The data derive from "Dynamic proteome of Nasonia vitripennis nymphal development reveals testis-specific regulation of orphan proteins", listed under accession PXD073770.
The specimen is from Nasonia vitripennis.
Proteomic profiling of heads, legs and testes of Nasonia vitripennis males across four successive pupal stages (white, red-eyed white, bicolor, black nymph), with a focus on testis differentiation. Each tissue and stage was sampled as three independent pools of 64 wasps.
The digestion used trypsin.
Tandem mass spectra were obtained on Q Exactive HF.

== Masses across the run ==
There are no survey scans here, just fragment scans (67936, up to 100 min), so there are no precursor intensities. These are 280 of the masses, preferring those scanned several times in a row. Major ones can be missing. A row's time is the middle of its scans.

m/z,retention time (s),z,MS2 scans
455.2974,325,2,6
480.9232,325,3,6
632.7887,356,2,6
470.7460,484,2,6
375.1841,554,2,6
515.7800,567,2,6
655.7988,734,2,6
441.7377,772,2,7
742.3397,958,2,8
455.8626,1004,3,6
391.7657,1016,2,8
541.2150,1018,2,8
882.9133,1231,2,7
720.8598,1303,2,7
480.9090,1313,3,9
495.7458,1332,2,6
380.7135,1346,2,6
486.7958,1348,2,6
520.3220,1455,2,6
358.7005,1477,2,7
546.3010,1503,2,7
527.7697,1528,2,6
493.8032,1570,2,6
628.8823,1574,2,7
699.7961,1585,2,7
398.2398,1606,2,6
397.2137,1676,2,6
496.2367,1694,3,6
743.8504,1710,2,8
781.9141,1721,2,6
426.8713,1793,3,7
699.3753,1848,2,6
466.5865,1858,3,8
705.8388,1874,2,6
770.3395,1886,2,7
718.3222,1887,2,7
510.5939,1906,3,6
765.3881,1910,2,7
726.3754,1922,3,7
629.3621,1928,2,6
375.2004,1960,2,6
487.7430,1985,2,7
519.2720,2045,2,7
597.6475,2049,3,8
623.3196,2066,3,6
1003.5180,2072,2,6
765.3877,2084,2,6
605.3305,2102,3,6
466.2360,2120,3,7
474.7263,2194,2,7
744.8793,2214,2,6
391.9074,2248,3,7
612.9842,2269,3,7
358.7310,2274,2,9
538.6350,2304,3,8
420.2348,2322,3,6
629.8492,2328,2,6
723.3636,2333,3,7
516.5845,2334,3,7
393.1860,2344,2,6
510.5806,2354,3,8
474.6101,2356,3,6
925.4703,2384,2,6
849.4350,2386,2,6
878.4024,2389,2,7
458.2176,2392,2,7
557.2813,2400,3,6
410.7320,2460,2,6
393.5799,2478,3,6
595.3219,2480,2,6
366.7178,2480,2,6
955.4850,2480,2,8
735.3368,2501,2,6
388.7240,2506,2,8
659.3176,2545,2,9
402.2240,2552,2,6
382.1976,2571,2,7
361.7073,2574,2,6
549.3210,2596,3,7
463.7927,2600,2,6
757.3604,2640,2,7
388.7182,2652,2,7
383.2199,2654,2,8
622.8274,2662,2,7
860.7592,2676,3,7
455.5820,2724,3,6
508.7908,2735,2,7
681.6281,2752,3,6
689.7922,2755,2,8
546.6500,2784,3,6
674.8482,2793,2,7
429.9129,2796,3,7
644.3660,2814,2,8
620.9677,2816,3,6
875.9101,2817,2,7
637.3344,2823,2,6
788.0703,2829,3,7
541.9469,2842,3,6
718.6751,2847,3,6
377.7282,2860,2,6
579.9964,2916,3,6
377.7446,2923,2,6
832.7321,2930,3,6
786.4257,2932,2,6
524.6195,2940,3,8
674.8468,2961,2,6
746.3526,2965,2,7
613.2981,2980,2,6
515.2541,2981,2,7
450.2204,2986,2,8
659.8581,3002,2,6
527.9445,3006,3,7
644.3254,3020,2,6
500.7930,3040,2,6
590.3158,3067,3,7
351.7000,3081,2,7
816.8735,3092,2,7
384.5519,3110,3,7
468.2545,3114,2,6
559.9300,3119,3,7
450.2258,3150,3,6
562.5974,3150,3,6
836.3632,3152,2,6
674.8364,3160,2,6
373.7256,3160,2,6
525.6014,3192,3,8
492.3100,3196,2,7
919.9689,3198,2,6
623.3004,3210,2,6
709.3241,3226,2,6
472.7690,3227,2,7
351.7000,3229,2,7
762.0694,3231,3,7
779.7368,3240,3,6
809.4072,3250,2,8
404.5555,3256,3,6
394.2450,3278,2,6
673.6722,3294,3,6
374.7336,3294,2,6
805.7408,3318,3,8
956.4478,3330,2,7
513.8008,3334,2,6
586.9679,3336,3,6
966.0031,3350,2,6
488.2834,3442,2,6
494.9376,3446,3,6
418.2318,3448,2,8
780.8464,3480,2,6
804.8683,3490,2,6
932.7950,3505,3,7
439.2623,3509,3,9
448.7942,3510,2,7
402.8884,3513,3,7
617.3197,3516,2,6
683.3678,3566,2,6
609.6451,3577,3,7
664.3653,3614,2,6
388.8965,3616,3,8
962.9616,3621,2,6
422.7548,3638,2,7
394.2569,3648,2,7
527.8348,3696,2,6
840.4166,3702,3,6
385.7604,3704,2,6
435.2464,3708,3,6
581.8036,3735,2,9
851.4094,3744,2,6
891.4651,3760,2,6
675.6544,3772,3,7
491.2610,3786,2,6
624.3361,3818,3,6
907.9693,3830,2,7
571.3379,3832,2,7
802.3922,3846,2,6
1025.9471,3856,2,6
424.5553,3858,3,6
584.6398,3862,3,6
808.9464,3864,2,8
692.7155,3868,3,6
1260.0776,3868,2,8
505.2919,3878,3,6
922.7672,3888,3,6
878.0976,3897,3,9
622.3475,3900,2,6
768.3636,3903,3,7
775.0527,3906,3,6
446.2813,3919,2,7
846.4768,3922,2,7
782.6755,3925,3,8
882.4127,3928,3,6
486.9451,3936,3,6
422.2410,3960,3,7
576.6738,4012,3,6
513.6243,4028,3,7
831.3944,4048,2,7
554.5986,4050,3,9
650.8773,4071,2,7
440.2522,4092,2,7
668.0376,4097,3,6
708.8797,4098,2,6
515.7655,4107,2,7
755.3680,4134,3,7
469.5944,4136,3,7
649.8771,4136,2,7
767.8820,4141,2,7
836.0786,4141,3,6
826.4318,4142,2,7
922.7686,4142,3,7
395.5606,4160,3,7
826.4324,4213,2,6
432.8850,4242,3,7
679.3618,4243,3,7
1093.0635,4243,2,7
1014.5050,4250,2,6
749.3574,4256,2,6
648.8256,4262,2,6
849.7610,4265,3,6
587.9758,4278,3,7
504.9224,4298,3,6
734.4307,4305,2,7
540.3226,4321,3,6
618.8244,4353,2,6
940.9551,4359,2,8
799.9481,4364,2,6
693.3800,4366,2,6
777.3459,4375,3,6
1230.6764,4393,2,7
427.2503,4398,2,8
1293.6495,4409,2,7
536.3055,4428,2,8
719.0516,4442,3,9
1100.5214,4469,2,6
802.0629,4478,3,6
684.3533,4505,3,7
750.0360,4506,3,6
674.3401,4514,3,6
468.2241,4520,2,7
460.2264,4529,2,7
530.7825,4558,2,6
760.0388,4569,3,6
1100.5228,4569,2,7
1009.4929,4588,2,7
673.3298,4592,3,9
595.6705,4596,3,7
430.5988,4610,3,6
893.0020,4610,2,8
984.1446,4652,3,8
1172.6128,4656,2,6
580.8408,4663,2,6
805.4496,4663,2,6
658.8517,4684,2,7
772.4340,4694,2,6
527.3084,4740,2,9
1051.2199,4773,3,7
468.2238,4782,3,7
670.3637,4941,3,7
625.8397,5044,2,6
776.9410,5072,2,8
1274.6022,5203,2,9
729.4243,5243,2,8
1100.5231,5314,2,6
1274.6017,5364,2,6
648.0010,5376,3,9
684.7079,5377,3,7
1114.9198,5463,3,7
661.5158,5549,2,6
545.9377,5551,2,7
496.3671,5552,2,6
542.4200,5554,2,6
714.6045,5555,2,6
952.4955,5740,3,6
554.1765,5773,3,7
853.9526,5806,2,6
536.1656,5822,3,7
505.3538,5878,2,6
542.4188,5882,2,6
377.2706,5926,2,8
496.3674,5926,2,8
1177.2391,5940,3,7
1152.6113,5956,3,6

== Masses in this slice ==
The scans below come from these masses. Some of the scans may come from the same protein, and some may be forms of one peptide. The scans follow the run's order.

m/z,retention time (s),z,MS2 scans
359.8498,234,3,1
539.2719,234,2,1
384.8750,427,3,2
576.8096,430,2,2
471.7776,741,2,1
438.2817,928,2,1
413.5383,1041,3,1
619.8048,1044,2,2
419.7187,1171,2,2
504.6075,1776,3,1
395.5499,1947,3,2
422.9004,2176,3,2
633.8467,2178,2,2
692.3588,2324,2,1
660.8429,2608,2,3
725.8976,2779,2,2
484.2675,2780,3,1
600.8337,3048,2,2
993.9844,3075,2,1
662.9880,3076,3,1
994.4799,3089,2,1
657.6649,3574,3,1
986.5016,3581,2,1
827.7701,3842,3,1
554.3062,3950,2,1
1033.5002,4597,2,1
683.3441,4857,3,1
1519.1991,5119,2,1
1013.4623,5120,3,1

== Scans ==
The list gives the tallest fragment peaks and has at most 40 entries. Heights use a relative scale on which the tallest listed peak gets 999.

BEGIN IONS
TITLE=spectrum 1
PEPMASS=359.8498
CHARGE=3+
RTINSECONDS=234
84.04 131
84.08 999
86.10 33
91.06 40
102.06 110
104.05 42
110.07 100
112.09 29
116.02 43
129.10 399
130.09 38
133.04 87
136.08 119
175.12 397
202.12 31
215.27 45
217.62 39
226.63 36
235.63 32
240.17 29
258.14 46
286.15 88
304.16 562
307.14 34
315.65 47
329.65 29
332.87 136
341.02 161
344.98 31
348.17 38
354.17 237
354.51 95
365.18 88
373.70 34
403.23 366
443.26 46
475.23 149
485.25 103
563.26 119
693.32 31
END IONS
Identified fragments:
y1 175.12
y2 304.16
y3 403.23
y3²⁺ 202.12
y4 563.26
y7²⁺ 475.23
b2²⁺ 129.10
b4²⁺ 258.14
y2-H2O 286.15
b2-NH3 240.17
b5-NH3²⁺ 329.65
Imm-E-H2O 84.04
Imm-K-NH3 84.08
Imm-E 102.06
Imm-R-NH3 112.09
Imm-C(cam) 133.04
Sequence: KKEEC(+57.02)VER
Certainty: 99%
Protein: Dolichyl-diphosphooligosaccharide--protein glycosyltransferase subunit 1 (100116460, A0A7M7J4Z7)

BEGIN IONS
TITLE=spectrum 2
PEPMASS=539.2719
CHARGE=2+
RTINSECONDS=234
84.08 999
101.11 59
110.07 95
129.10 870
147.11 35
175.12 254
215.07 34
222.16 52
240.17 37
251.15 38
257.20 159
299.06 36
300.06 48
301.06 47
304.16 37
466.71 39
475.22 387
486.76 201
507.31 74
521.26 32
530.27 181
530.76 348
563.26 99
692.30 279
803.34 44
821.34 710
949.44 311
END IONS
The same neutral mass as scan 1, at another charge and at about the same time. Shared peaks include scan 1's y1, y2, y4 and y7²⁺.
Identified fragments:
y1 175.12
y2 304.16
y4 563.26
y5 692.30
y6 821.34
y7 949.44
y7²⁺ 475.22
b2 257.20
y6-H2O 803.34
y7-NH3²⁺ 466.71
b2-NH3 240.17
a1 101.11
p-H2O²⁺ 530.27
p-NH3²⁺ 530.76
Imm-K-NH3 84.08
Sequence: KKEEC(+57.02)VER
Certainty: 99%
Protein: Dolichyl-diphosphooligosaccharide--protein glycosyltransferase subunit 1 (100116460, A0A7M7J4Z7)

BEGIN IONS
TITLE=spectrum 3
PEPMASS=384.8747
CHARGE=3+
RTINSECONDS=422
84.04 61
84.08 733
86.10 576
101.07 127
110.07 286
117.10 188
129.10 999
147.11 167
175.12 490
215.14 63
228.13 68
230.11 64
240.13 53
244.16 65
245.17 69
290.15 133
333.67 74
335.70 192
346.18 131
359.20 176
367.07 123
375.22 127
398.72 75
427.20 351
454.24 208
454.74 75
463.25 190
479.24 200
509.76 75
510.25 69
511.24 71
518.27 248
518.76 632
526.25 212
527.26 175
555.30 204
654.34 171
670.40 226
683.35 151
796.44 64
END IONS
Identified fragments:
y1 175.12
y2 290.15
y3 427.20
y4 555.30
y5 683.35
y6 796.44
y6²⁺ 398.72
y7²⁺ 463.25
b2 228.13
y5-NH3²⁺ 333.67
y7-H2O²⁺ 454.24
y8-H2O²⁺ 518.27
y8-NH3²⁺ 518.76
Imm-E-H2O 84.04
Imm-K-NH3 84.08
Imm-L/I 86.10
Imm-Q 101.07
Imm-H 110.07
Sequence: VQELQKHDR
Certainty: 99%
Protein: Dolichyl-diphosphooligosaccharide--protein glycosyltransferase subunit 1 (100116460, A0A7M7J4Z7)

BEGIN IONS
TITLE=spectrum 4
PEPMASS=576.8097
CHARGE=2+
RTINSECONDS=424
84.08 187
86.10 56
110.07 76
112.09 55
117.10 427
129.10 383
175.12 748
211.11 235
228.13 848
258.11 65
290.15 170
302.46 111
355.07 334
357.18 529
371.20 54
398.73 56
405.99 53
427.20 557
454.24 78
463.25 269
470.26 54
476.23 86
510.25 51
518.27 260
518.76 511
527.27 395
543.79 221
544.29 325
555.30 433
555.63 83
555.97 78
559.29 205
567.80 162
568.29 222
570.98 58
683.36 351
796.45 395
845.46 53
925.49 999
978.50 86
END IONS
Same neutral mass as scan 3, in a different charge state and at about the same time. Shared peaks include that scan's b2, y1, y2, y3, y4, y5, y6²⁺ and y7²⁺.
Identified fragments:
y1 175.12
y2 290.15
y3 427.20
y4 555.30
y5 683.36
y6²⁺ 398.73
y7 925.49
y7²⁺ 463.25
y8²⁺ 527.27
b2 228.13
b3 357.18
b4 470.26
b8 978.50
y7-H2O²⁺ 454.24
y8-H2O²⁺ 518.27
y8-NH3²⁺ 518.76
b2-NH3 211.11
b7-H2O 845.46
p-H2O²⁺ 567.80
p-NH3²⁺ 568.29
internal-QE 258.11
internal-QEL 371.20
Imm-K-NH3 84.08
Imm-L/I 86.10
Imm-H 110.07
Imm-R-NH3 112.09
Sequence: VQELQKHDR
Certainty: 99%
Protein: Dolichyl-diphosphooligosaccharide--protein glycosyltransferase subunit 1 (100116460, A0A7M7J4Z7)

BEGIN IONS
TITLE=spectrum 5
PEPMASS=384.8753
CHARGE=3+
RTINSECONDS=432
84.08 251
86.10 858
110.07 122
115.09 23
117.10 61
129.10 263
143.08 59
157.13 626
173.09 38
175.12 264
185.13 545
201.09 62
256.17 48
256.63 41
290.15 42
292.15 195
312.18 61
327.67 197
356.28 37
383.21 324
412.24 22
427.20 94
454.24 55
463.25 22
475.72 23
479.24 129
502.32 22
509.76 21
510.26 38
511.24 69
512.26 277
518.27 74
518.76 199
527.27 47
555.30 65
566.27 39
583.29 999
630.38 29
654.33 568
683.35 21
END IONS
Same neutral mass as scan 4, in a different charge state and at about the same time. Shared peaks include that scan's y1, y2, y3, y4, y5, y7²⁺ and y8²⁺.
Identified fragments:
y1 175.12
y2 290.15
y3 427.20
y4 555.30
y5 683.35
y7²⁺ 463.25
y8²⁺ 527.27
y7-H2O²⁺ 454.24
y8-H2O²⁺ 518.27
y8-NH3²⁺ 518.76
Imm-K-NH3 84.08
Imm-L/I 86.10
Imm-H 110.07
Sequence: VQELQKHDR
Certainty: 99%
Protein: Dolichyl-diphosphooligosaccharide--protein glycosyltransferase subunit 1 (100116460, A0A7M7J4Z7)
Likely interfering peptide: LAAEAHR/2 at m/z 384.21, with b2 185.13, b3 256.17, y2 312.18, y3 383.21, y4 512.26, y5 583.29, y6 654.33

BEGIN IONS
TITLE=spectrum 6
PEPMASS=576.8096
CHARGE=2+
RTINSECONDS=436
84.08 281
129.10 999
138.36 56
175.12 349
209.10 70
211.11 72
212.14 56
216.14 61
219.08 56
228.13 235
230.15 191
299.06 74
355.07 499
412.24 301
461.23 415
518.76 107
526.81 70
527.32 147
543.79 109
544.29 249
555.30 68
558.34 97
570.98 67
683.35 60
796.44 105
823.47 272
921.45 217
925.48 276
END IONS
Same precursor as scan 4 and at about the same time. The peaks in common include that scan's b2, y1, y4, y5 and y7.
Identified fragments:
y1 175.12
y4 555.30
y5 683.35
y6 796.44
y7 925.48
b2 228.13
y8-NH3²⁺ 518.76
b2-NH3 211.11
Imm-K-NH3 84.08
Sequence: VQELQKHDR
Certainty: 99%
Protein: Dolichyl-diphosphooligosaccharide--protein glycosyltransferase subunit 1 (100116460, A0A7M7J4Z7)

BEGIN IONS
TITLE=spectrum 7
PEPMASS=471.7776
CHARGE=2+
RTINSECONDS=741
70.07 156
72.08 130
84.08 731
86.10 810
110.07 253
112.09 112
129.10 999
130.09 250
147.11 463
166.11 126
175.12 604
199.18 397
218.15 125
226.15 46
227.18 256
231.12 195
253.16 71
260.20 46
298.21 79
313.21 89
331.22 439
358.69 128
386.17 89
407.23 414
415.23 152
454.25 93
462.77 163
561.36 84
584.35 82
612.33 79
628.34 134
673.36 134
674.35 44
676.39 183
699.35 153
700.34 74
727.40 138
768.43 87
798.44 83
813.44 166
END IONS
Identified fragments:
y1 175.12
y2 331.22
y6²⁺ 358.69
y7²⁺ 415.23
b2 227.18
b3 298.21
b6 612.33
b7 768.43
y2-H2O 313.21
y6-NH3 699.35
a2 199.18
internal-AAQD 386.17
Imm-L/I 86.10
Imm-R-NH3 112.09
Sequence: ILAAQDRR
Certainty: 99%
Protein: Dolichyl-diphosphooligosaccharide--protein glycosyltransferase subunit 1 (100116460, A0A7M7J4Z7)

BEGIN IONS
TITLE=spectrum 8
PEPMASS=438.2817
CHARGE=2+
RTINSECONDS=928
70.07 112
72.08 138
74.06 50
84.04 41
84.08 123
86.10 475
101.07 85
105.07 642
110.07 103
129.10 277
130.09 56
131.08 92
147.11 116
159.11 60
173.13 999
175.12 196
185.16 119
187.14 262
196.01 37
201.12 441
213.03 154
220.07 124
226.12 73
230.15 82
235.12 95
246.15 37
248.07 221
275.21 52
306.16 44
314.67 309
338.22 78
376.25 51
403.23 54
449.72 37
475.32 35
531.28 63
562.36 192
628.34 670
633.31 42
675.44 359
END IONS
Identified fragments:
y1 147.11
y2 275.21
y3 376.25
y4 475.32
y5 562.36
y6 675.44
y6²⁺ 338.22
b2 201.12
y1-H2O 129.10
y1-NH3 130.09
a1 74.06
a2 173.13
internal-TK 230.15
Imm-V 72.08
Imm-K-NH3 84.08
Imm-L/I 86.10
Sequence: TVISVTKK
Certainty: 99%
Protein: Dolichyl-diphosphooligosaccharide--protein glycosyltransferase subunit 1 (100116460, A0A7M7J4Z7)

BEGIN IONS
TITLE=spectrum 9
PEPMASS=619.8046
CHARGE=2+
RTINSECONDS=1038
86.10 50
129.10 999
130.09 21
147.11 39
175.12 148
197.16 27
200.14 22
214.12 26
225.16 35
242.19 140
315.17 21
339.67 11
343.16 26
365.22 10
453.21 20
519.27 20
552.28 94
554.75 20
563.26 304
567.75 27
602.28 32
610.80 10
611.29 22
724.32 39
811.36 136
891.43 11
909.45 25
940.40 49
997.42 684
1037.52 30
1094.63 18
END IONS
Identified fragments:
y1 175.12
y3 453.21
y4 552.28
y6 724.32
y7 811.36
y8 940.40
y9 997.42
y10²⁺ 563.26
b2 242.19
y10-NH3²⁺ 554.75
b2-NH3 225.16
p-H2O²⁺ 610.80
p-NH3²⁺ 611.29
internal-KGE 315.17
Imm-L/I 86.10
Sequence: LKGESGDVYDR
Certainty: 99%
Protein: Dolichyl-diphosphooligosaccharide--protein glycosyltransferase subunit 1 (100116460, A0A7M7J4Z7)

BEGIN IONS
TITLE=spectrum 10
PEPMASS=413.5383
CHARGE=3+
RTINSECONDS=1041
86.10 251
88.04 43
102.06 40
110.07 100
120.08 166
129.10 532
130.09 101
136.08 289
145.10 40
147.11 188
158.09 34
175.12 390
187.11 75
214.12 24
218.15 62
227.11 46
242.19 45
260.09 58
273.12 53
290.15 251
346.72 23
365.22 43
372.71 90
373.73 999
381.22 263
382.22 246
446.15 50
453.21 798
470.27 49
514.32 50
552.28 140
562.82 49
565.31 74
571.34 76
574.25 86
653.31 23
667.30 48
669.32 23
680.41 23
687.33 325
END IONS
The same neutral mass as scan 9, in a different charge state and at about the same time. Shared peaks include scan 9's b2, y1, y3 and y4.
Identified fragments:
y1 175.12
y2 290.15
y3 453.21
y3²⁺ 227.11
y4 552.28
y5 667.30
b2 242.19
b7 687.33
y1-NH3 158.09
y2-NH3 273.12
b7-H2O 669.32
internal-SGD 260.09
Imm-L/I 86.10
Imm-D 88.04
Imm-E 102.06
Imm-Y 136.08
Sequence: LKGESGDVYDR
Certainty: 95%
Protein: Dolichyl-diphosphooligosaccharide--protein glycosyltransferase subunit 1 (100116460, A0A7M7J4Z7)

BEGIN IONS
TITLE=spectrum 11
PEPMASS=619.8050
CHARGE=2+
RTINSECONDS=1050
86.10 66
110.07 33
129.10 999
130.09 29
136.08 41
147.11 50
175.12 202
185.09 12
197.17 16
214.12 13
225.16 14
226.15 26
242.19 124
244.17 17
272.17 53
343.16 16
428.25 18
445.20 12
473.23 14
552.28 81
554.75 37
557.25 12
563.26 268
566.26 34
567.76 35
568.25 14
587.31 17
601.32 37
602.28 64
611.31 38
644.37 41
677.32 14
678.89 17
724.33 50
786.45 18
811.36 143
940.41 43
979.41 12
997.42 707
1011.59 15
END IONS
The same precursor as scan 9 and at about the same time. The peaks in common include scan 9's b2, y1, y4, y6, y7, y9 and y10²⁺.
Identified fragments:
y1 175.12
y4 552.28
y6 724.33
y7 811.36
y9 997.42
y10²⁺ 563.26
b2 242.19
b4 428.25
y9-H2O 979.41
y10-NH3²⁺ 554.75
b2-NH3 225.16
Imm-L/I 86.10
Imm-Y 136.08
Sequence: LKGESGDVYDR
Certainty: 99%
Protein: Dolichyl-diphosphooligosaccharide--protein glycosyltransferase subunit 1 (100116460, A0A7M7J4Z7)

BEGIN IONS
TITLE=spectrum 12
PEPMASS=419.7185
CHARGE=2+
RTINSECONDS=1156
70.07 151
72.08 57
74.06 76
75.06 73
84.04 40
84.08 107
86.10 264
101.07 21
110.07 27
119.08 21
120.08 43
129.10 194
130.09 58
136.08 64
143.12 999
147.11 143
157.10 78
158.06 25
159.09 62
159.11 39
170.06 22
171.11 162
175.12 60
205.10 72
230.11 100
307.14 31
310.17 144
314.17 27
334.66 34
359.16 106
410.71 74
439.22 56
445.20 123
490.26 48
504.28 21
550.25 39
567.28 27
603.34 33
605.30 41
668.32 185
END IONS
Identified fragments:
y1 147.11
y2 310.17
y3 439.22
y4 567.28
y5 668.32
y5²⁺ 334.66
b2 171.11
y1-H2O 129.10
y1-NH3 130.09
y4-NH3 550.25
a2 143.12
p-H2O²⁺ 410.71
internal-TQ 230.11
internal-TQE 359.16
Imm-T 74.06
Imm-E-H2O 84.04
Imm-K-NH3 84.08
Imm-L/I 86.10
Imm-Q 101.07
Imm-Y 136.08
Sequence: GITQEYK
Certainty: 99%
Protein: Dolichyl-diphosphooligosaccharide--protein glycosyltransferase subunit 1 (100116460, A0A7M7J4Z7)

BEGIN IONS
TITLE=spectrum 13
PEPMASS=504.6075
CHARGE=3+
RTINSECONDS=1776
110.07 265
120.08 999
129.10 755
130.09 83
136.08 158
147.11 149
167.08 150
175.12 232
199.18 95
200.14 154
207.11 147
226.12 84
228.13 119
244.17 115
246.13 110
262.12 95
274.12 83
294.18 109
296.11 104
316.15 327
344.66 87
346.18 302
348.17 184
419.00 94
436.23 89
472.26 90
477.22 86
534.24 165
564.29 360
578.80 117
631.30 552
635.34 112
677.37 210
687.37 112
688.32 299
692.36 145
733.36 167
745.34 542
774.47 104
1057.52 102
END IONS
Identified fragments:
y1 175.12
y3 436.23
y4 564.29
y5 677.37
y8 1057.52
y9²⁺ 578.80
y10²⁺ 635.34
y11²⁺ 692.36
b2-NH3 226.12
Imm-H 110.07
Imm-F 120.08
Sequence: KNLVENHIQNFR
Certainty: 99%
Protein: Dolichyl-diphosphooligosaccharide--protein glycosyltransferase subunit 1 (100116460, A0A7M7J4Z7)

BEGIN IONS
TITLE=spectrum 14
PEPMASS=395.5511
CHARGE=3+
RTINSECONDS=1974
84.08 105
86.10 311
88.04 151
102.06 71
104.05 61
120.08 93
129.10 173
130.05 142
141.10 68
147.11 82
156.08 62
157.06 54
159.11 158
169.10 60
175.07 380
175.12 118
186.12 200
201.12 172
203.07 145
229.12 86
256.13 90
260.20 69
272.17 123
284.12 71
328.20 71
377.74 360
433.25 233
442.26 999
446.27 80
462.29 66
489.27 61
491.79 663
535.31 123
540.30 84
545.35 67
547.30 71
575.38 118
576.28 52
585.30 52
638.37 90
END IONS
Identified fragments:
y1 175.12
y2 272.17
y5²⁺ 328.20
y6²⁺ 377.74
y7²⁺ 442.26
y8²⁺ 491.79
y9²⁺ 535.31
b2 203.07
y5-NH3 638.37
y7-H2O²⁺ 433.25
b3-H2O 284.12
a1 88.04
a2 175.07
internal-VE-CO 201.12
internal-VE 229.12
Imm-L/I 86.10
Imm-E 102.06
Sequence: DSVEVNLRPR
Certainty: 99%
Protein: Dolichyl-diphosphooligosaccharide--protein glycosyltransferase subunit 1 (100116460, A0A7M7J4Z7)

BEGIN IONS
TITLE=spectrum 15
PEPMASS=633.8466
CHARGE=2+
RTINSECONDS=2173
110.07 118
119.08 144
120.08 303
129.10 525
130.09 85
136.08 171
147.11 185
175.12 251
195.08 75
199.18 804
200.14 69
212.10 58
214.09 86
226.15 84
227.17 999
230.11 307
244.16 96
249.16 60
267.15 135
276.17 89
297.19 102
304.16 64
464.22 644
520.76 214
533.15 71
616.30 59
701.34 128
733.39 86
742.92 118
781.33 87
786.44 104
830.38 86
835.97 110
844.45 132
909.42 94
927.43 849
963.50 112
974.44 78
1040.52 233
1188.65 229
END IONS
Identified fragments:
y1 147.11
y6 701.34
y7 830.38
y8 927.43
y8²⁺ 464.22
y9 1040.52
y9²⁺ 520.76
b2 227.17
y1-H2O 129.10
y1-NH3 130.09
y8-H2O 909.42
a2 199.18
Imm-H 110.07
Sequence: IILPEGC(+57.02)HSIK
Certainty: 99%
Protein: Dolichyl-diphosphooligosaccharide--protein glycosyltransferase subunit 1 (100116460, A0A7M7J4Z7)

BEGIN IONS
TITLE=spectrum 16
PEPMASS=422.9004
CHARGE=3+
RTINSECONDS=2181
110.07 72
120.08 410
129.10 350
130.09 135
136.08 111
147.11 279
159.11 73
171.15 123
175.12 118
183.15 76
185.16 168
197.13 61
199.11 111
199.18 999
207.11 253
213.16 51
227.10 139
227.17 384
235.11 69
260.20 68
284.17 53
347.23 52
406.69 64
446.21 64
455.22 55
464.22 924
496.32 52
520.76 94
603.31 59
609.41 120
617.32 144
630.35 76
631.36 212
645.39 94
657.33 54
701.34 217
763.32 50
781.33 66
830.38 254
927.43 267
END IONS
The same neutral mass as scan 15, in a different charge state and at about the same time. The peaks in common include scan 15's b2, y1, y6, y7, y8, y8²⁺ and y9²⁺.
Identified fragments:
y1 147.11
y2 260.20
y3 347.23
y6 701.34
y7 830.38
y8 927.43
y8²⁺ 464.22
y9²⁺ 520.76
b2 227.17
y1-H2O 129.10
y1-NH3 130.09
y7-H2O²⁺ 406.69
y8-H2O²⁺ 455.22
a2 199.18
internal-PE-CO 199.11
internal-PE 227.10
Imm-H 110.07
Sequence: IILPEGC(+57.02)HSIK
Certainty: 99%
Protein: Dolichyl-diphosphooligosaccharide--protein glycosyltransferase subunit 1 (100116460, A0A7M7J4Z7)

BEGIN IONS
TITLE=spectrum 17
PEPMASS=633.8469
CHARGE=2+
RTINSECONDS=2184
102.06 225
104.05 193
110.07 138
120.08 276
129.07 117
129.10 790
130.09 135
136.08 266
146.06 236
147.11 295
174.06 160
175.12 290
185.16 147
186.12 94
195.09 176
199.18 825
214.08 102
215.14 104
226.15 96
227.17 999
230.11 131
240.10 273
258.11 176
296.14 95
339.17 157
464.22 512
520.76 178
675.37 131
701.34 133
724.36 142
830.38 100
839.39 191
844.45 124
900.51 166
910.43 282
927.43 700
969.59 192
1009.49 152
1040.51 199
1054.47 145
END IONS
Same neutral mass as scan 16, at another charge and at about the same time. Recurring here: scan 16's b2, y1, y6, y7, y8, y8²⁺ and y9²⁺.
Identified fragments:
y1 147.11
y6 701.34
y7 830.38
y8 927.43
y8²⁺ 464.22
y9 1040.51
y9²⁺ 520.76
b2 227.17
y1-H2O 129.10
y1-NH3 130.09
a2 199.18
Imm-E 102.06
Imm-H 110.07
Sequence: IILPEGC(+57.02)HSIK
Certainty: 99%
Protein: Dolichyl-diphosphooligosaccharide--protein glycosyltransferase subunit 1 (100116460, A0A7M7J4Z7)

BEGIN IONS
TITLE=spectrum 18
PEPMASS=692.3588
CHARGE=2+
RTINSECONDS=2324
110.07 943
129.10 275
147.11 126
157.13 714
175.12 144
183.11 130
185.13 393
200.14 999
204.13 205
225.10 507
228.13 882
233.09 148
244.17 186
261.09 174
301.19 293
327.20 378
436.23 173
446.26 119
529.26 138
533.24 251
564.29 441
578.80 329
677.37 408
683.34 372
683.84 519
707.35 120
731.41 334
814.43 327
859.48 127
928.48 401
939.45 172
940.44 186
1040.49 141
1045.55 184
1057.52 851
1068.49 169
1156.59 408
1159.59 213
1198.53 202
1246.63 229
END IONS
Against scan 13, this peptide measures about 128.10 Da lighter. Shared peaks include that scan's y1, y3, y4, y5, y8 and y9²⁺.
Identified fragments:
y1 175.12
y3 436.23
y4 564.29
y5 677.37
y6 814.43
y7 928.48
y8 1057.52
y8²⁺ 529.26
y9 1156.59
y9²⁺ 578.80
b2 228.13
b3 327.20
b6 707.35
y8-NH3 1040.49
a2 200.14
p-NH3²⁺ 683.84
Imm-H 110.07
Sequence: NLVENHIQNFR
Certainty: 99%
Protein: Dolichyl-diphosphooligosaccharide--protein glycosyltransferase subunit 1 (100116460, A0A7M7J4Z7)

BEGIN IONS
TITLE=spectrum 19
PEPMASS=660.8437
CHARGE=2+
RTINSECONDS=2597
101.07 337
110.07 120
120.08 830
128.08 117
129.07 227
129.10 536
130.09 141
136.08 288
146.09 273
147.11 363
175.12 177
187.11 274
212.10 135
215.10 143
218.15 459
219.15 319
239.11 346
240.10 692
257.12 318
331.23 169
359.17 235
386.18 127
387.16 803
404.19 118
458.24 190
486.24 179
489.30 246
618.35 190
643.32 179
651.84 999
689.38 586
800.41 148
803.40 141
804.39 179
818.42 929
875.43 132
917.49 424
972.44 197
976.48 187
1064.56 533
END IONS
Identified fragments:
y1 147.11
y2 218.15
y3 331.23
y5 489.30
y6 618.35
y7 689.38
y8 818.42
y9 917.49
y10 1064.56
b2 257.12
b3 404.19
y1-H2O 129.10
y1-NH3 130.09
y8-H2O 800.41
b2-H2O 239.11
b2-NH3 240.10
b3-H2O 386.18
b3-NH3 387.16
b4-NH3 486.24
b9-H2O 972.44
a1 101.07
p-H2O²⁺ 651.84
Imm-F 120.08
Sequence: QQFVEAESAIAK
Certainty: 99%
Protein: Dolichyl-diphosphooligosaccharide--protein glycosyltransferase subunit 1 (100116460, A0A7M7J4Z7)

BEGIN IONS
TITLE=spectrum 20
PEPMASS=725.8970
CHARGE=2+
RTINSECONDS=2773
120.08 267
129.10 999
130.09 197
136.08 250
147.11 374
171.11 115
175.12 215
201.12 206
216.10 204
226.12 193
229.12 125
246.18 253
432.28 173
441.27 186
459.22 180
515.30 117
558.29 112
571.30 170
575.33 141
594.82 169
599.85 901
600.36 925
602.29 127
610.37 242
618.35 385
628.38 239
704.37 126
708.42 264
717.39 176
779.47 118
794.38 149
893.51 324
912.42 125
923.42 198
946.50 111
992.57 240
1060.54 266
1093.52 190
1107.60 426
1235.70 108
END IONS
Identified fragments:
y1 147.11
y2 246.18
y4 432.28
y7 779.47
y8 893.51
y9 992.57
y10 1107.60
y11 1235.70
y11²⁺ 618.35
b2 216.10
b4 459.22
b5 558.29
y1-H2O 129.10
y1-NH3 130.09
p-NH3²⁺ 717.39
Imm-Y 136.08
Sequence: TNKDVNAYLSVVK
Certainty: 99%
Protein: Dolichyl-diphosphooligosaccharide--protein glycosyltransferase subunit 1 (100116460, A0A7M7J4Z7)

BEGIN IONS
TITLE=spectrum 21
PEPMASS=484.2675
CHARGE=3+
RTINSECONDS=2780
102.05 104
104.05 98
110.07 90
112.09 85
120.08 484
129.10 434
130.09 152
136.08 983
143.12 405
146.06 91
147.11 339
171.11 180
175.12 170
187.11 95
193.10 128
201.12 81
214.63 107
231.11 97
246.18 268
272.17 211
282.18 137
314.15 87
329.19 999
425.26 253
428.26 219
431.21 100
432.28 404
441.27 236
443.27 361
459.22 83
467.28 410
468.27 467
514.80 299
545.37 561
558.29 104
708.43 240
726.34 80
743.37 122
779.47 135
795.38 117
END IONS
The same neutral mass as scan 20, in a different charge state and at about the same time. The peaks in common include scan 20's b4, b5, y1, y2, y4 and y7.
Identified fragments:
y1 147.11
y2 246.18
y4 432.28
y5 545.37
y6 708.43
y7 779.47
b4 459.22
b5 558.29
b7 743.37
y1-H2O 129.10
y1-NH3 130.09
b7-NH3 726.34
Imm-Y 136.08
Sequence: TNKDVNAYLSVVK
Certainty: 99%
Protein: Dolichyl-diphosphooligosaccharide--protein glycosyltransferase subunit 1 (100116460, A0A7M7J4Z7)

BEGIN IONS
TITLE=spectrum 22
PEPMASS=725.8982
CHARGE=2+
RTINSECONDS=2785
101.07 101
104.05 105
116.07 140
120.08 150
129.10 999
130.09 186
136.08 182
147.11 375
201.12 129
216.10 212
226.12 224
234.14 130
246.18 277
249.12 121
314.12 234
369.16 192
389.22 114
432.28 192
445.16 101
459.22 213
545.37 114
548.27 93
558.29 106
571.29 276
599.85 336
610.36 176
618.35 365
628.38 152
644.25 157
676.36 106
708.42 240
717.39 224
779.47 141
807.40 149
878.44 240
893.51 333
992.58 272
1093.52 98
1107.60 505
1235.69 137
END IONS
The same neutral mass as scan 21, in a different charge state and at about the same time. The peaks in common include scan 21's b4, b5, y1, y2, y4, y5, y6 and y7.
Identified fragments:
y1 147.11
y2 246.18
y4 432.28
y5 545.37
y6 708.42
y7 779.47
y8 893.51
y9 992.58
y10 1107.60
y11 1235.69
y11²⁺ 618.35
b2 216.10
b4 459.22
b5 558.29
y1-H2O 129.10
y1-NH3 130.09
internal-LS 201.12
Imm-Y 136.08
Sequence: TNKDVNAYLSVVK
Certainty: 99%
Protein: Dolichyl-diphosphooligosaccharide--protein glycosyltransferase subunit 1 (100116460, A0A7M7J4Z7)

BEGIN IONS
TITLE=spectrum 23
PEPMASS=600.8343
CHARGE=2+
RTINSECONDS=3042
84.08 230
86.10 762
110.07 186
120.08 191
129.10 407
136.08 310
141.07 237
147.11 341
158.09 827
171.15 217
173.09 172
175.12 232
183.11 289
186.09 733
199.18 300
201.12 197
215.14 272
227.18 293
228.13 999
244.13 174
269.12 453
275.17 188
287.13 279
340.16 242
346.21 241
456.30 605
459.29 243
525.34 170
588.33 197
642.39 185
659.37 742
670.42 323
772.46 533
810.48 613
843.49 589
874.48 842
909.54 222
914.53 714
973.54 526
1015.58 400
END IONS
Identified fragments:
y1 147.11
y2 275.17
y3 346.21
y4 459.29
y5 588.33
y6 659.37
y7 772.46
y8 843.49
y9 914.53
y10 1015.58
b2 186.09
b3 287.13
y1-H2O 129.10
b3-H2O 269.12
b4-H2O 340.16
a2 158.09
internal-AT 173.09
internal-ATA 244.13
Imm-K-NH3 84.08
Imm-L/I 86.10
Sequence: NATAAIAELAQK
Certainty: 99%
Protein: Dolichyl-diphosphooligosaccharide--protein glycosyltransferase subunit 1 (100116460, A0A7M7J4Z7)

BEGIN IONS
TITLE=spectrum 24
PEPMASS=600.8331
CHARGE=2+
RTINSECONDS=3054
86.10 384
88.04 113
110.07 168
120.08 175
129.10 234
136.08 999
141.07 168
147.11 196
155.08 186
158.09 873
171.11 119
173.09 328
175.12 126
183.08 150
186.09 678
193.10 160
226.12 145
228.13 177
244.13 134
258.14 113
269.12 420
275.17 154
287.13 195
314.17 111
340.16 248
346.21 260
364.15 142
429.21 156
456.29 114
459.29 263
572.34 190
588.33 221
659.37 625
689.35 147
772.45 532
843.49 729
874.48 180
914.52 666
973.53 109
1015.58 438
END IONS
Same precursor as scan 23 and at about the same time. Shared peaks include scan 23's y3, y4, y5, y6, y7, y8, y9 and y10.
Identified fragments:
y1 147.11
y2 275.17
y3 346.21
y4 459.29
y5 588.33
y6 659.37
y7 772.45
y8 843.49
y9 914.52
y10 1015.58
b2 186.09
b3 287.13
b5 429.21
y1-H2O 129.10
y2-NH3 258.14
b3-H2O 269.12
b4-H2O 340.16
a2 158.09
internal-AT-H2O 155.08
internal-AT 173.09
internal-ATA-H2O 226.12
internal-ATA 244.13
internal-IAE 314.17
Imm-L/I 86.10
Sequence: NATAAIAELAQK
Certainty: 99%
Protein: Dolichyl-diphosphooligosaccharide--protein glycosyltransferase subunit 1 (100116460, A0A7M7J4Z7)

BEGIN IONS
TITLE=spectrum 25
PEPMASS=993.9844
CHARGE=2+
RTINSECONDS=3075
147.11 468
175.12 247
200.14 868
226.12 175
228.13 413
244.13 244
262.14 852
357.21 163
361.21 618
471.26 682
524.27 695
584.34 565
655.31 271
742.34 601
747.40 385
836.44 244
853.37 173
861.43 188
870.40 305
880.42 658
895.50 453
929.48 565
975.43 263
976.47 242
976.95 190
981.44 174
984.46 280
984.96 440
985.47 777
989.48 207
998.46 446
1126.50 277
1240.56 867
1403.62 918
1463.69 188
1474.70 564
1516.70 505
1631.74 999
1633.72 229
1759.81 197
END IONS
Identified fragments:
y1 147.11
y2 262.14
y3 361.21
y4 524.27
y5 655.31
y6 742.34
y7 870.40
y8 998.46
y9 1126.50
y10 1240.56
y11 1403.62
y12 1516.70
y13 1631.74
y14 1759.81
y14²⁺ 880.42
b2 228.13
b4 471.26
b5 584.34
b6 747.40
b7 861.43
b12 1463.69
y2-H2O 244.13
y7-NH3 853.37
y8-NH3 981.44
a2 200.14
p-H2O²⁺ 984.96
p-NH3²⁺ 985.47
internal-LKD 357.21
Sequence: NLKDLYNQQQSMYVDK
Certainty: 99%
Protein: Dolichyl-diphosphooligosaccharide--protein glycosyltransferase subunit 1 (100116460, A0A7M7J4Z7)

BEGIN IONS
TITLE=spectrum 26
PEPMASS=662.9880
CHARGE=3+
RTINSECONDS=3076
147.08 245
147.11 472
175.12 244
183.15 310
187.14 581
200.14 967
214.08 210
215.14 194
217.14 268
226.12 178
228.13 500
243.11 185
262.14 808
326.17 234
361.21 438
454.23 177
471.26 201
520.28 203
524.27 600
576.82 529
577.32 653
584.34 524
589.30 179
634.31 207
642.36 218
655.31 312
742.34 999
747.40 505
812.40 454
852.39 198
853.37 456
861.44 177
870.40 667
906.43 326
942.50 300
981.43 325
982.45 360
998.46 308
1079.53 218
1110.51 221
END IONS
The same neutral mass as scan 25, in a different charge state and at about the same time. The peaks in common include that scan's y1, y2, y3, y4, y5, y6, y7 and y8.
Identified fragments:
y1 147.11
y2 262.14
y3 361.21
y4 524.27
y5 655.31
y6 742.34
y7 870.40
y8 998.46
b2 228.13
b4 471.26
b5 584.34
b6 747.40
b7 861.44
y7-H2O 852.39
y7-NH3 853.37
y8-NH3 981.43
b4-NH3 454.23
a2 200.14
internal-NQ 243.11
Sequence: NLKDLYNQQQSMYVDK
Certainty: 90%
Protein: Dolichyl-diphosphooligosaccharide--protein glycosyltransferase subunit 1 (100116460, A0A7M7J4Z7)

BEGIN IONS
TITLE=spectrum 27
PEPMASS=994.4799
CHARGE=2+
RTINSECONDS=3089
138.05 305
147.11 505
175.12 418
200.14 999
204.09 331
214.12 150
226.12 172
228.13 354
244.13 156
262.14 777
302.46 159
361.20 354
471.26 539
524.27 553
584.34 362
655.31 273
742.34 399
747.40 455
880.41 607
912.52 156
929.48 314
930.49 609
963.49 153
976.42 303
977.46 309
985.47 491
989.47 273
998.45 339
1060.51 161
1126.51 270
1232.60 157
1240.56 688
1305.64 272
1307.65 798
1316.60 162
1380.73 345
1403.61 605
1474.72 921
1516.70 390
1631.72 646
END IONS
Identified fragments:
y1 147.11
y2 262.14
y3 361.20
y4 524.27
y5 655.31
y6 742.34
y8 998.45
y9 1126.51
y10 1240.56
y11 1403.61
y12 1516.70
y13 1631.72
y14²⁺ 880.41
b2 228.13
b4 471.26
b5 584.34
b6 747.40
y2-H2O 244.13
a2 200.14
p-NH3²⁺ 985.47
Sequence: NLKDLYNQQQSMYVDK isolated at M+1
Certainty: 99%
Protein: Dolichyl-diphosphooligosaccharide--protein glycosyltransferase subunit 1 (100116460, A0A7M7J4Z7)

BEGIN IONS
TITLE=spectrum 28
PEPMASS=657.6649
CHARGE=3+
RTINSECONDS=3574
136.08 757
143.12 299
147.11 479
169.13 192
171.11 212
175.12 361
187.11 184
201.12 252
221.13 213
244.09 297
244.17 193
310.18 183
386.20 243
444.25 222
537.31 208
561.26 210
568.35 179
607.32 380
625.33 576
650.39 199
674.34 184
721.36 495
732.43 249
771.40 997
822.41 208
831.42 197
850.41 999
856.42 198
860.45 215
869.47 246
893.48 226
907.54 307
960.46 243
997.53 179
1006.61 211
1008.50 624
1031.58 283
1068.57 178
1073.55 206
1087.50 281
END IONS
Identified fragments:
y1 147.11
y4 537.31
y5 650.39
y7 893.48
y8 1008.50
b4 444.25
b5 607.32
b6 721.36
b7 850.41
a7 822.41
Imm-Y 136.08
Sequence: RVTSYNELDDQLNYLK
Certainty: 98%
Protein: Dolichyl-diphosphooligosaccharide--protein glycosyltransferase subunit 1 (100116460, A0A7M7J4Z7)

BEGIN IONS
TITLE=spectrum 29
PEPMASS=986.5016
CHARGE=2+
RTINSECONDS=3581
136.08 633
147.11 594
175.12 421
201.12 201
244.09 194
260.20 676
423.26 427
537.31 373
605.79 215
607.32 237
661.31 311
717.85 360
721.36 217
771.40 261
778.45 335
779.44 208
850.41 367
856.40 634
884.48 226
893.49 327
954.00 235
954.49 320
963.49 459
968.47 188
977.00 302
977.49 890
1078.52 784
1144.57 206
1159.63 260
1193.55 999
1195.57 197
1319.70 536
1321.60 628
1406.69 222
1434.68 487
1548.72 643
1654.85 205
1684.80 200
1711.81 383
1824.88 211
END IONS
Identified fragments:
y1 147.11
y2 260.20
y3 423.26
y4 537.31
y6 778.45
y7 893.49
b5 607.32
b6 721.36
b7 850.41
b8 963.49
b9 1078.52
b10 1193.55
b11 1321.60
b11²⁺ 661.31
b12 1434.68
b12²⁺ 717.85
b13 1548.72
b14 1711.81
b14²⁺ 856.40
b15 1824.88
a12 1406.69
p-H2O²⁺ 977.00
p-NH3²⁺ 977.49
internal-VT 201.12
internal-NE 244.09
Imm-Y 136.08
Sequence: RVTSYNELDDQLNYLK isolated at M+1
Certainty: 99%
Protein: Dolichyl-diphosphooligosaccharide--protein glycosyltransferase subunit 1 (100116460, A0A7M7J4Z7)

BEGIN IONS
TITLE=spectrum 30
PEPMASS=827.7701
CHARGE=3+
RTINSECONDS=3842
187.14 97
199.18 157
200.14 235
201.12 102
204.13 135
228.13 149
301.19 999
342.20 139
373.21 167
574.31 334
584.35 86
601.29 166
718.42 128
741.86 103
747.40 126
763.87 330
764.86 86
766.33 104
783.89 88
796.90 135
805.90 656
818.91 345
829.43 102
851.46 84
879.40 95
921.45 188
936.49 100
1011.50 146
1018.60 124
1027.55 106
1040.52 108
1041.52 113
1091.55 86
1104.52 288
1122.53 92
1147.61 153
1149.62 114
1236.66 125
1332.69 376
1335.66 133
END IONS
Compared with scan 25, this peptide measures about 494.33 Da heavier. Recurring here: scan 25's b2, b5 and b6. Moved by the same mass: that scan's y4 to 1018.60 (y9 here), y5 to 1149.62 (y10 here), y6 to 1236.66 (y11 here).
Identified fragments:
y2 204.13
y3 301.19
y9 1018.60
y10 1149.62
y11 1236.66
b2 228.13
b5 584.35
b6 747.40
b17²⁺ 1041.52
a2 200.14
Sequence: NLKDLYNQQQSMYVDKLVPGK
Certainty: 90%
Protein: Dolichyl-diphosphooligosaccharide--protein glycosyltransferase subunit 1 (100116460, A0A7M7J4Z7)

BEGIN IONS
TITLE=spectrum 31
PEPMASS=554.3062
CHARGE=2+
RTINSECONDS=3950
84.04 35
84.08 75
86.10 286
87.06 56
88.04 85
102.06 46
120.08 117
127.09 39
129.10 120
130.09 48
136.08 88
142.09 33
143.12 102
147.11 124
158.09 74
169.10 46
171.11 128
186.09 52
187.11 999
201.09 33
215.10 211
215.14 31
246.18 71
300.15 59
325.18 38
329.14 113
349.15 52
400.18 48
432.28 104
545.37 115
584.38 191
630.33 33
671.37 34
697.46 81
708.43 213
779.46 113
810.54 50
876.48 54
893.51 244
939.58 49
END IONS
Against scan 20, this peptide measures about 343.18 Da lighter. Recurring here: that scan's y1, y2, y4, y7 and y8. Shifted by that mass: that scan's b5 to 215.10 (b2 here).
Identified fragments:
y1 147.11
y2 246.18
y4 432.28
y5 545.37
y6 708.43
y7 779.46
y8 893.51
b2 215.10
b3 329.14
b4 400.18
y1-H2O 129.10
y1-NH3 130.09
y8-NH3 876.48
a1 88.04
a2 187.11
internal-NA-CO 158.09
internal-NA 186.09
internal-NAY 349.15
Imm-K-NH3 84.08
Imm-L/I 86.10
Imm-N 87.06
Imm-Y 136.08
Sequence: DVNAYLSVVK
Certainty: 99%
Protein: Dolichyl-diphosphooligosaccharide--protein glycosyltransferase subunit 1 (100116460, A0A7M7J4Z7)

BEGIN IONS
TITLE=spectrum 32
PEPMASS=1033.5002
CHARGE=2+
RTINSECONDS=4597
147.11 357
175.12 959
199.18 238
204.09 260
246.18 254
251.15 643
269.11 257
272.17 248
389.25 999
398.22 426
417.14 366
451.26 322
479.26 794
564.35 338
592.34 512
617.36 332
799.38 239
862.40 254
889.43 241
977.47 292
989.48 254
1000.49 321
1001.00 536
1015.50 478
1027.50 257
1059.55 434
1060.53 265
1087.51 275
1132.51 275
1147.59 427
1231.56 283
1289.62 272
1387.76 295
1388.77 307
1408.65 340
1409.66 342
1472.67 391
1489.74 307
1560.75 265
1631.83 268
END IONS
Identified fragments:
y1 147.11
y2 246.18
y12 1472.67
b4 479.26
b5 592.34
b10 1231.56
a2 199.18
a4 451.26
a5 564.35
Sequence: LIDHIYDDM(+15.99)VIDEMVVK isolated at M+2
Certainty: 80%
Protein: Dolichyl-diphosphooligosaccharide--protein glycosyltransferase subunit 1 (100116460, A0A7M7J4Z7), if the peptide is right

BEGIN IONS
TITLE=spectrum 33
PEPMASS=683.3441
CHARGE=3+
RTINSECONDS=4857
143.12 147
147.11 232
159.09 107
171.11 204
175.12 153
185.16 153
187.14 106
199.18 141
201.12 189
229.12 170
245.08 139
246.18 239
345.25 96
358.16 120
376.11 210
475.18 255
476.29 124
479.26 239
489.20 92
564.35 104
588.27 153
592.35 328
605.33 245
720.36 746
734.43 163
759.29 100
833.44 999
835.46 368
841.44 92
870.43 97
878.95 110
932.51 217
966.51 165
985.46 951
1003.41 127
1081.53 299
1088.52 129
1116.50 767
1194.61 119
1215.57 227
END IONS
Identified fragments:
y1 147.11
y2 246.18
y3 345.25
y4 476.29
y5 605.33
y6 720.36
y7 833.44
y8 932.51
b4 479.26
b5 592.35
b7 870.43
b8 985.46
b9 1116.50
b10 1215.57
a2 199.18
a5 564.35
internal-ID-CO 201.12
internal-ID 229.12
internal-DE 245.08
internal-IDE 358.16
internal-DEM 376.11
internal-DEMV 475.18
internal-IDEM 489.20
Sequence: LIDHIYDDMVIDEMVVK
Certainty: 99%
Protein: Dolichyl-diphosphooligosaccharide--protein glycosyltransferase subunit 1 (100116460, A0A7M7J4Z7)

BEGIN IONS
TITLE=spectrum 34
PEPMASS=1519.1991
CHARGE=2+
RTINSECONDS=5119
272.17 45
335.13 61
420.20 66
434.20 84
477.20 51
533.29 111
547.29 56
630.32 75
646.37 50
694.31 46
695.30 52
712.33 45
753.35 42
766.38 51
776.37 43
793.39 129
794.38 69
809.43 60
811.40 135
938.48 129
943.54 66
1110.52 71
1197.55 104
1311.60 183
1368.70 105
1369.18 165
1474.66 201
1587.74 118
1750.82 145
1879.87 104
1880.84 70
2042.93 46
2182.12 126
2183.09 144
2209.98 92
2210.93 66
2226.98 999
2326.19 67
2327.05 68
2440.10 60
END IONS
Identified fragments:
y3 420.20
y4 533.29
y5 646.37
y6 809.43
y7 938.48
y9 1110.52
y10 1197.55
y11 1311.60
y12 1474.66
y13 1587.74
y13²⁺ 794.38
y14 1750.82
y15 1879.87
y16 2042.93
y18 2226.98
y20 2440.10
b6 712.33
b7 811.40
y18-NH3 2209.98
b6-H2O 694.31
b6-NH3 695.30
b7-H2O 793.39
b19-H2O 2210.93
internal-GYN 335.13
internal-GYNV 434.20
internal-PSYE 477.20
internal-PSYEYL 753.35
Sequence: YTIGYNVPSYEYLYNSGDEYILNMR
Certainty: 99%
Protein: Dolichyl-diphosphooligosaccharide--protein glycosyltransferase subunit 1 (100116460, A0A7M7J4Z7)

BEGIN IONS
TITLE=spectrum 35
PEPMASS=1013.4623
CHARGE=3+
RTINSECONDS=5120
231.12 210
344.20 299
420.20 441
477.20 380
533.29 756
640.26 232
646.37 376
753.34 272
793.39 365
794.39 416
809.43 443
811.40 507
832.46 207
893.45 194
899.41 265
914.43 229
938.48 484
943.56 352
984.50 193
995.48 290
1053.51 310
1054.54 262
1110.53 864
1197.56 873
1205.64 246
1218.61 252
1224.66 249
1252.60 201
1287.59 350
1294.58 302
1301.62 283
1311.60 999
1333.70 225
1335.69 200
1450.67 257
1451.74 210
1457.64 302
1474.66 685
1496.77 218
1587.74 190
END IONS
Identified fragments:
y3 420.20
y4 533.29
y5 646.37
y6 809.43
y7 938.48
y8 1053.51
y9 1110.53
y10 1197.56
y11 1311.60
y12 1474.66
y13 1587.74
b7 811.40
b9 995.48
b11 1287.59
y11-NH3 1294.58
y12-NH3 1457.64
b7-H2O 793.39
internal-PSYE 477.20
b7-H2O M+1 794.39
Sequence: YTIGYNVPSYEYLYNSGDEYILNMR isolated at M+1
Certainty: 99%
Protein: Dolichyl-diphosphooligosaccharide--protein glycosyltransferase subunit 1 (100116460, A0A7M7J4Z7)

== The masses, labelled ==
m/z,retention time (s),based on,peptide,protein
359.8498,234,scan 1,KKEEC(+57.02)VER,Dolichyl-diphosphooligosaccharide--protein glycosyltransferase subunit 1 (A0A7M7J4Z7)
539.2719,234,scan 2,KKEEC(+57.02)VER,Dolichyl-diphosphooligosaccharide--protein glycosyltransferase subunit 1 (A0A7M7J4Z7)
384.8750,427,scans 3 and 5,VQELQKHDR,Dolichyl-diphosphooligosaccharide--protein glycosyltransferase subunit 1 (A0A7M7J4Z7)
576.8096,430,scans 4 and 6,VQELQKHDR,Dolichyl-diphosphooligosaccharide--protein glycosyltransferase subunit 1 (A0A7M7J4Z7)
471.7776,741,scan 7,ILAAQDRR,Dolichyl-diphosphooligosaccharide--protein glycosyltransferase subunit 1 (A0A7M7J4Z7)
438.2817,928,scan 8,TVISVTKK,Dolichyl-diphosphooligosaccharide--protein glycosyltransferase subunit 1 (A0A7M7J4Z7)
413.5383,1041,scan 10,LKGESGDVYDR,Dolichyl-diphosphooligosaccharide--protein glycosyltransferase subunit 1 (A0A7M7J4Z7)
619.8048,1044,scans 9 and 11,LKGESGDVYDR,Dolichyl-diphosphooligosaccharide--protein glycosyltransferase subunit 1 (A0A7M7J4Z7)
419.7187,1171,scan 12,GITQEYK,Dolichyl-diphosphooligosaccharide--protein glycosyltransferase subunit 1 (A0A7M7J4Z7)
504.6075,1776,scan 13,KNLVENHIQNFR,Dolichyl-diphosphooligosaccharide--protein glycosyltransferase subunit 1 (A0A7M7J4Z7)
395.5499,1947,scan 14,DSVEVNLRPR,Dolichyl-diphosphooligosaccharide--protein glycosyltransferase subunit 1 (A0A7M7J4Z7)
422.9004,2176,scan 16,IILPEGC(+57.02)HSIK,Dolichyl-diphosphooligosaccharide--protein glycosyltransferase subunit 1 (A0A7M7J4Z7)
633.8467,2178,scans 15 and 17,IILPEGC(+57.02)HSIK,Dolichyl-diphosphooligosaccharide--protein glycosyltransferase subunit 1 (A0A7M7J4Z7)
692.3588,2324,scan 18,NLVENHIQNFR,Dolichyl-diphosphooligosaccharide--protein glycosyltransferase subunit 1 (A0A7M7J4Z7)
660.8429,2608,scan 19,QQFVEAESAIAK,Dolichyl-diphosphooligosaccharide--protein glycosyltransferase subunit 1 (A0A7M7J4Z7)
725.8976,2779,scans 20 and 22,TNKDVNAYLSVVK,Dolichyl-diphosphooligosaccharide--protein glycosyltransferase subunit 1 (A0A7M7J4Z7)
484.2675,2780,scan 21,TNKDVNAYLSVVK,Dolichyl-diphosphooligosaccharide--protein glycosyltransferase subunit 1 (A0A7M7J4Z7)
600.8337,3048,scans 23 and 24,NATAAIAELAQK,Dolichyl-diphosphooligosaccharide--protein glycosyltransferase subunit 1 (A0A7M7J4Z7)
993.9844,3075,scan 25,NLKDLYNQQQSMYVDK,Dolichyl-diphosphooligosaccharide--protein glycosyltransferase subunit 1 (A0A7M7J4Z7)
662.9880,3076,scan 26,NLKDLYNQQQSMYVDK,Dolichyl-diphosphooligosaccharide--protein glycosyltransferase subunit 1 (A0A7M7J4Z7)
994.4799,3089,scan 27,NLKDLYNQQQSMYVDK isolated at M+1,Dolichyl-diphosphooligosaccharide--protein glycosyltransferase subunit 1 (A0A7M7J4Z7)
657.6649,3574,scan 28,RVTSYNELDDQLNYLK,Dolichyl-diphosphooligosaccharide--protein glycosyltransferase subunit 1 (A0A7M7J4Z7)
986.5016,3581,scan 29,RVTSYNELDDQLNYLK isolated at M+1,Dolichyl-diphosphooligosaccharide--protein glycosyltransferase subunit 1 (A0A7M7J4Z7)
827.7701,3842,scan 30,NLKDLYNQQQSMYVDKLVPGK,Dolichyl-diphosphooligosaccharide--protein glycosyltransferase subunit 1 (A0A7M7J4Z7)
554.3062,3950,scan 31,DVNAYLSVVK,Dolichyl-diphosphooligosaccharide--protein glycosyltransferase subunit 1 (A0A7M7J4Z7)
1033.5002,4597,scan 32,LIDHIYDDM(+15.99)VIDEMVVK isolated at M+2 (uncertain),"Dolichyl-diphosphooligosaccharide--protein glycosyltransferase subunit 1 (A0A7M7J4Z7), if the peptide is right"
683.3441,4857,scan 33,LIDHIYDDMVIDEMVVK,Dolichyl-diphosphooligosaccharide--protein glycosyltransferase subunit 1 (A0A7M7J4Z7)
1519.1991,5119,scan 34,YTIGYNVPSYEYLYNSGDEYILNMR,Dolichyl-diphosphooligosaccharide--protein glycosyltransferase subunit 1 (A0A7M7J4Z7)
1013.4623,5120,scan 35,YTIGYNVPSYEYLYNSGDEYILNMR isolated at M+1,Dolichyl-diphosphooligosaccharide--protein glycosyltransferase subunit 1 (A0A7M7J4Z7)

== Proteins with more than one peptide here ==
- Scans 1, 2, 3, 4, 5, 6, 7, 8, 9, 10, 11, 12, 13, 14, 15, 16, 17, 18, 19, 20, 21, 22, 23, 24, 25, 26, 27, 28, 29, 30, 31, 33, 34 and 35: 19 peptides of Dolichyl-diphosphooligosaccharide--protein glycosyltransferase subunit 1 (100116460, A0A7M7J4Z7). These scans cover residues 305-314, 325-377, 402-420, 477-572 and 576-595 of its 604 residues. Scan 32 may belong here too.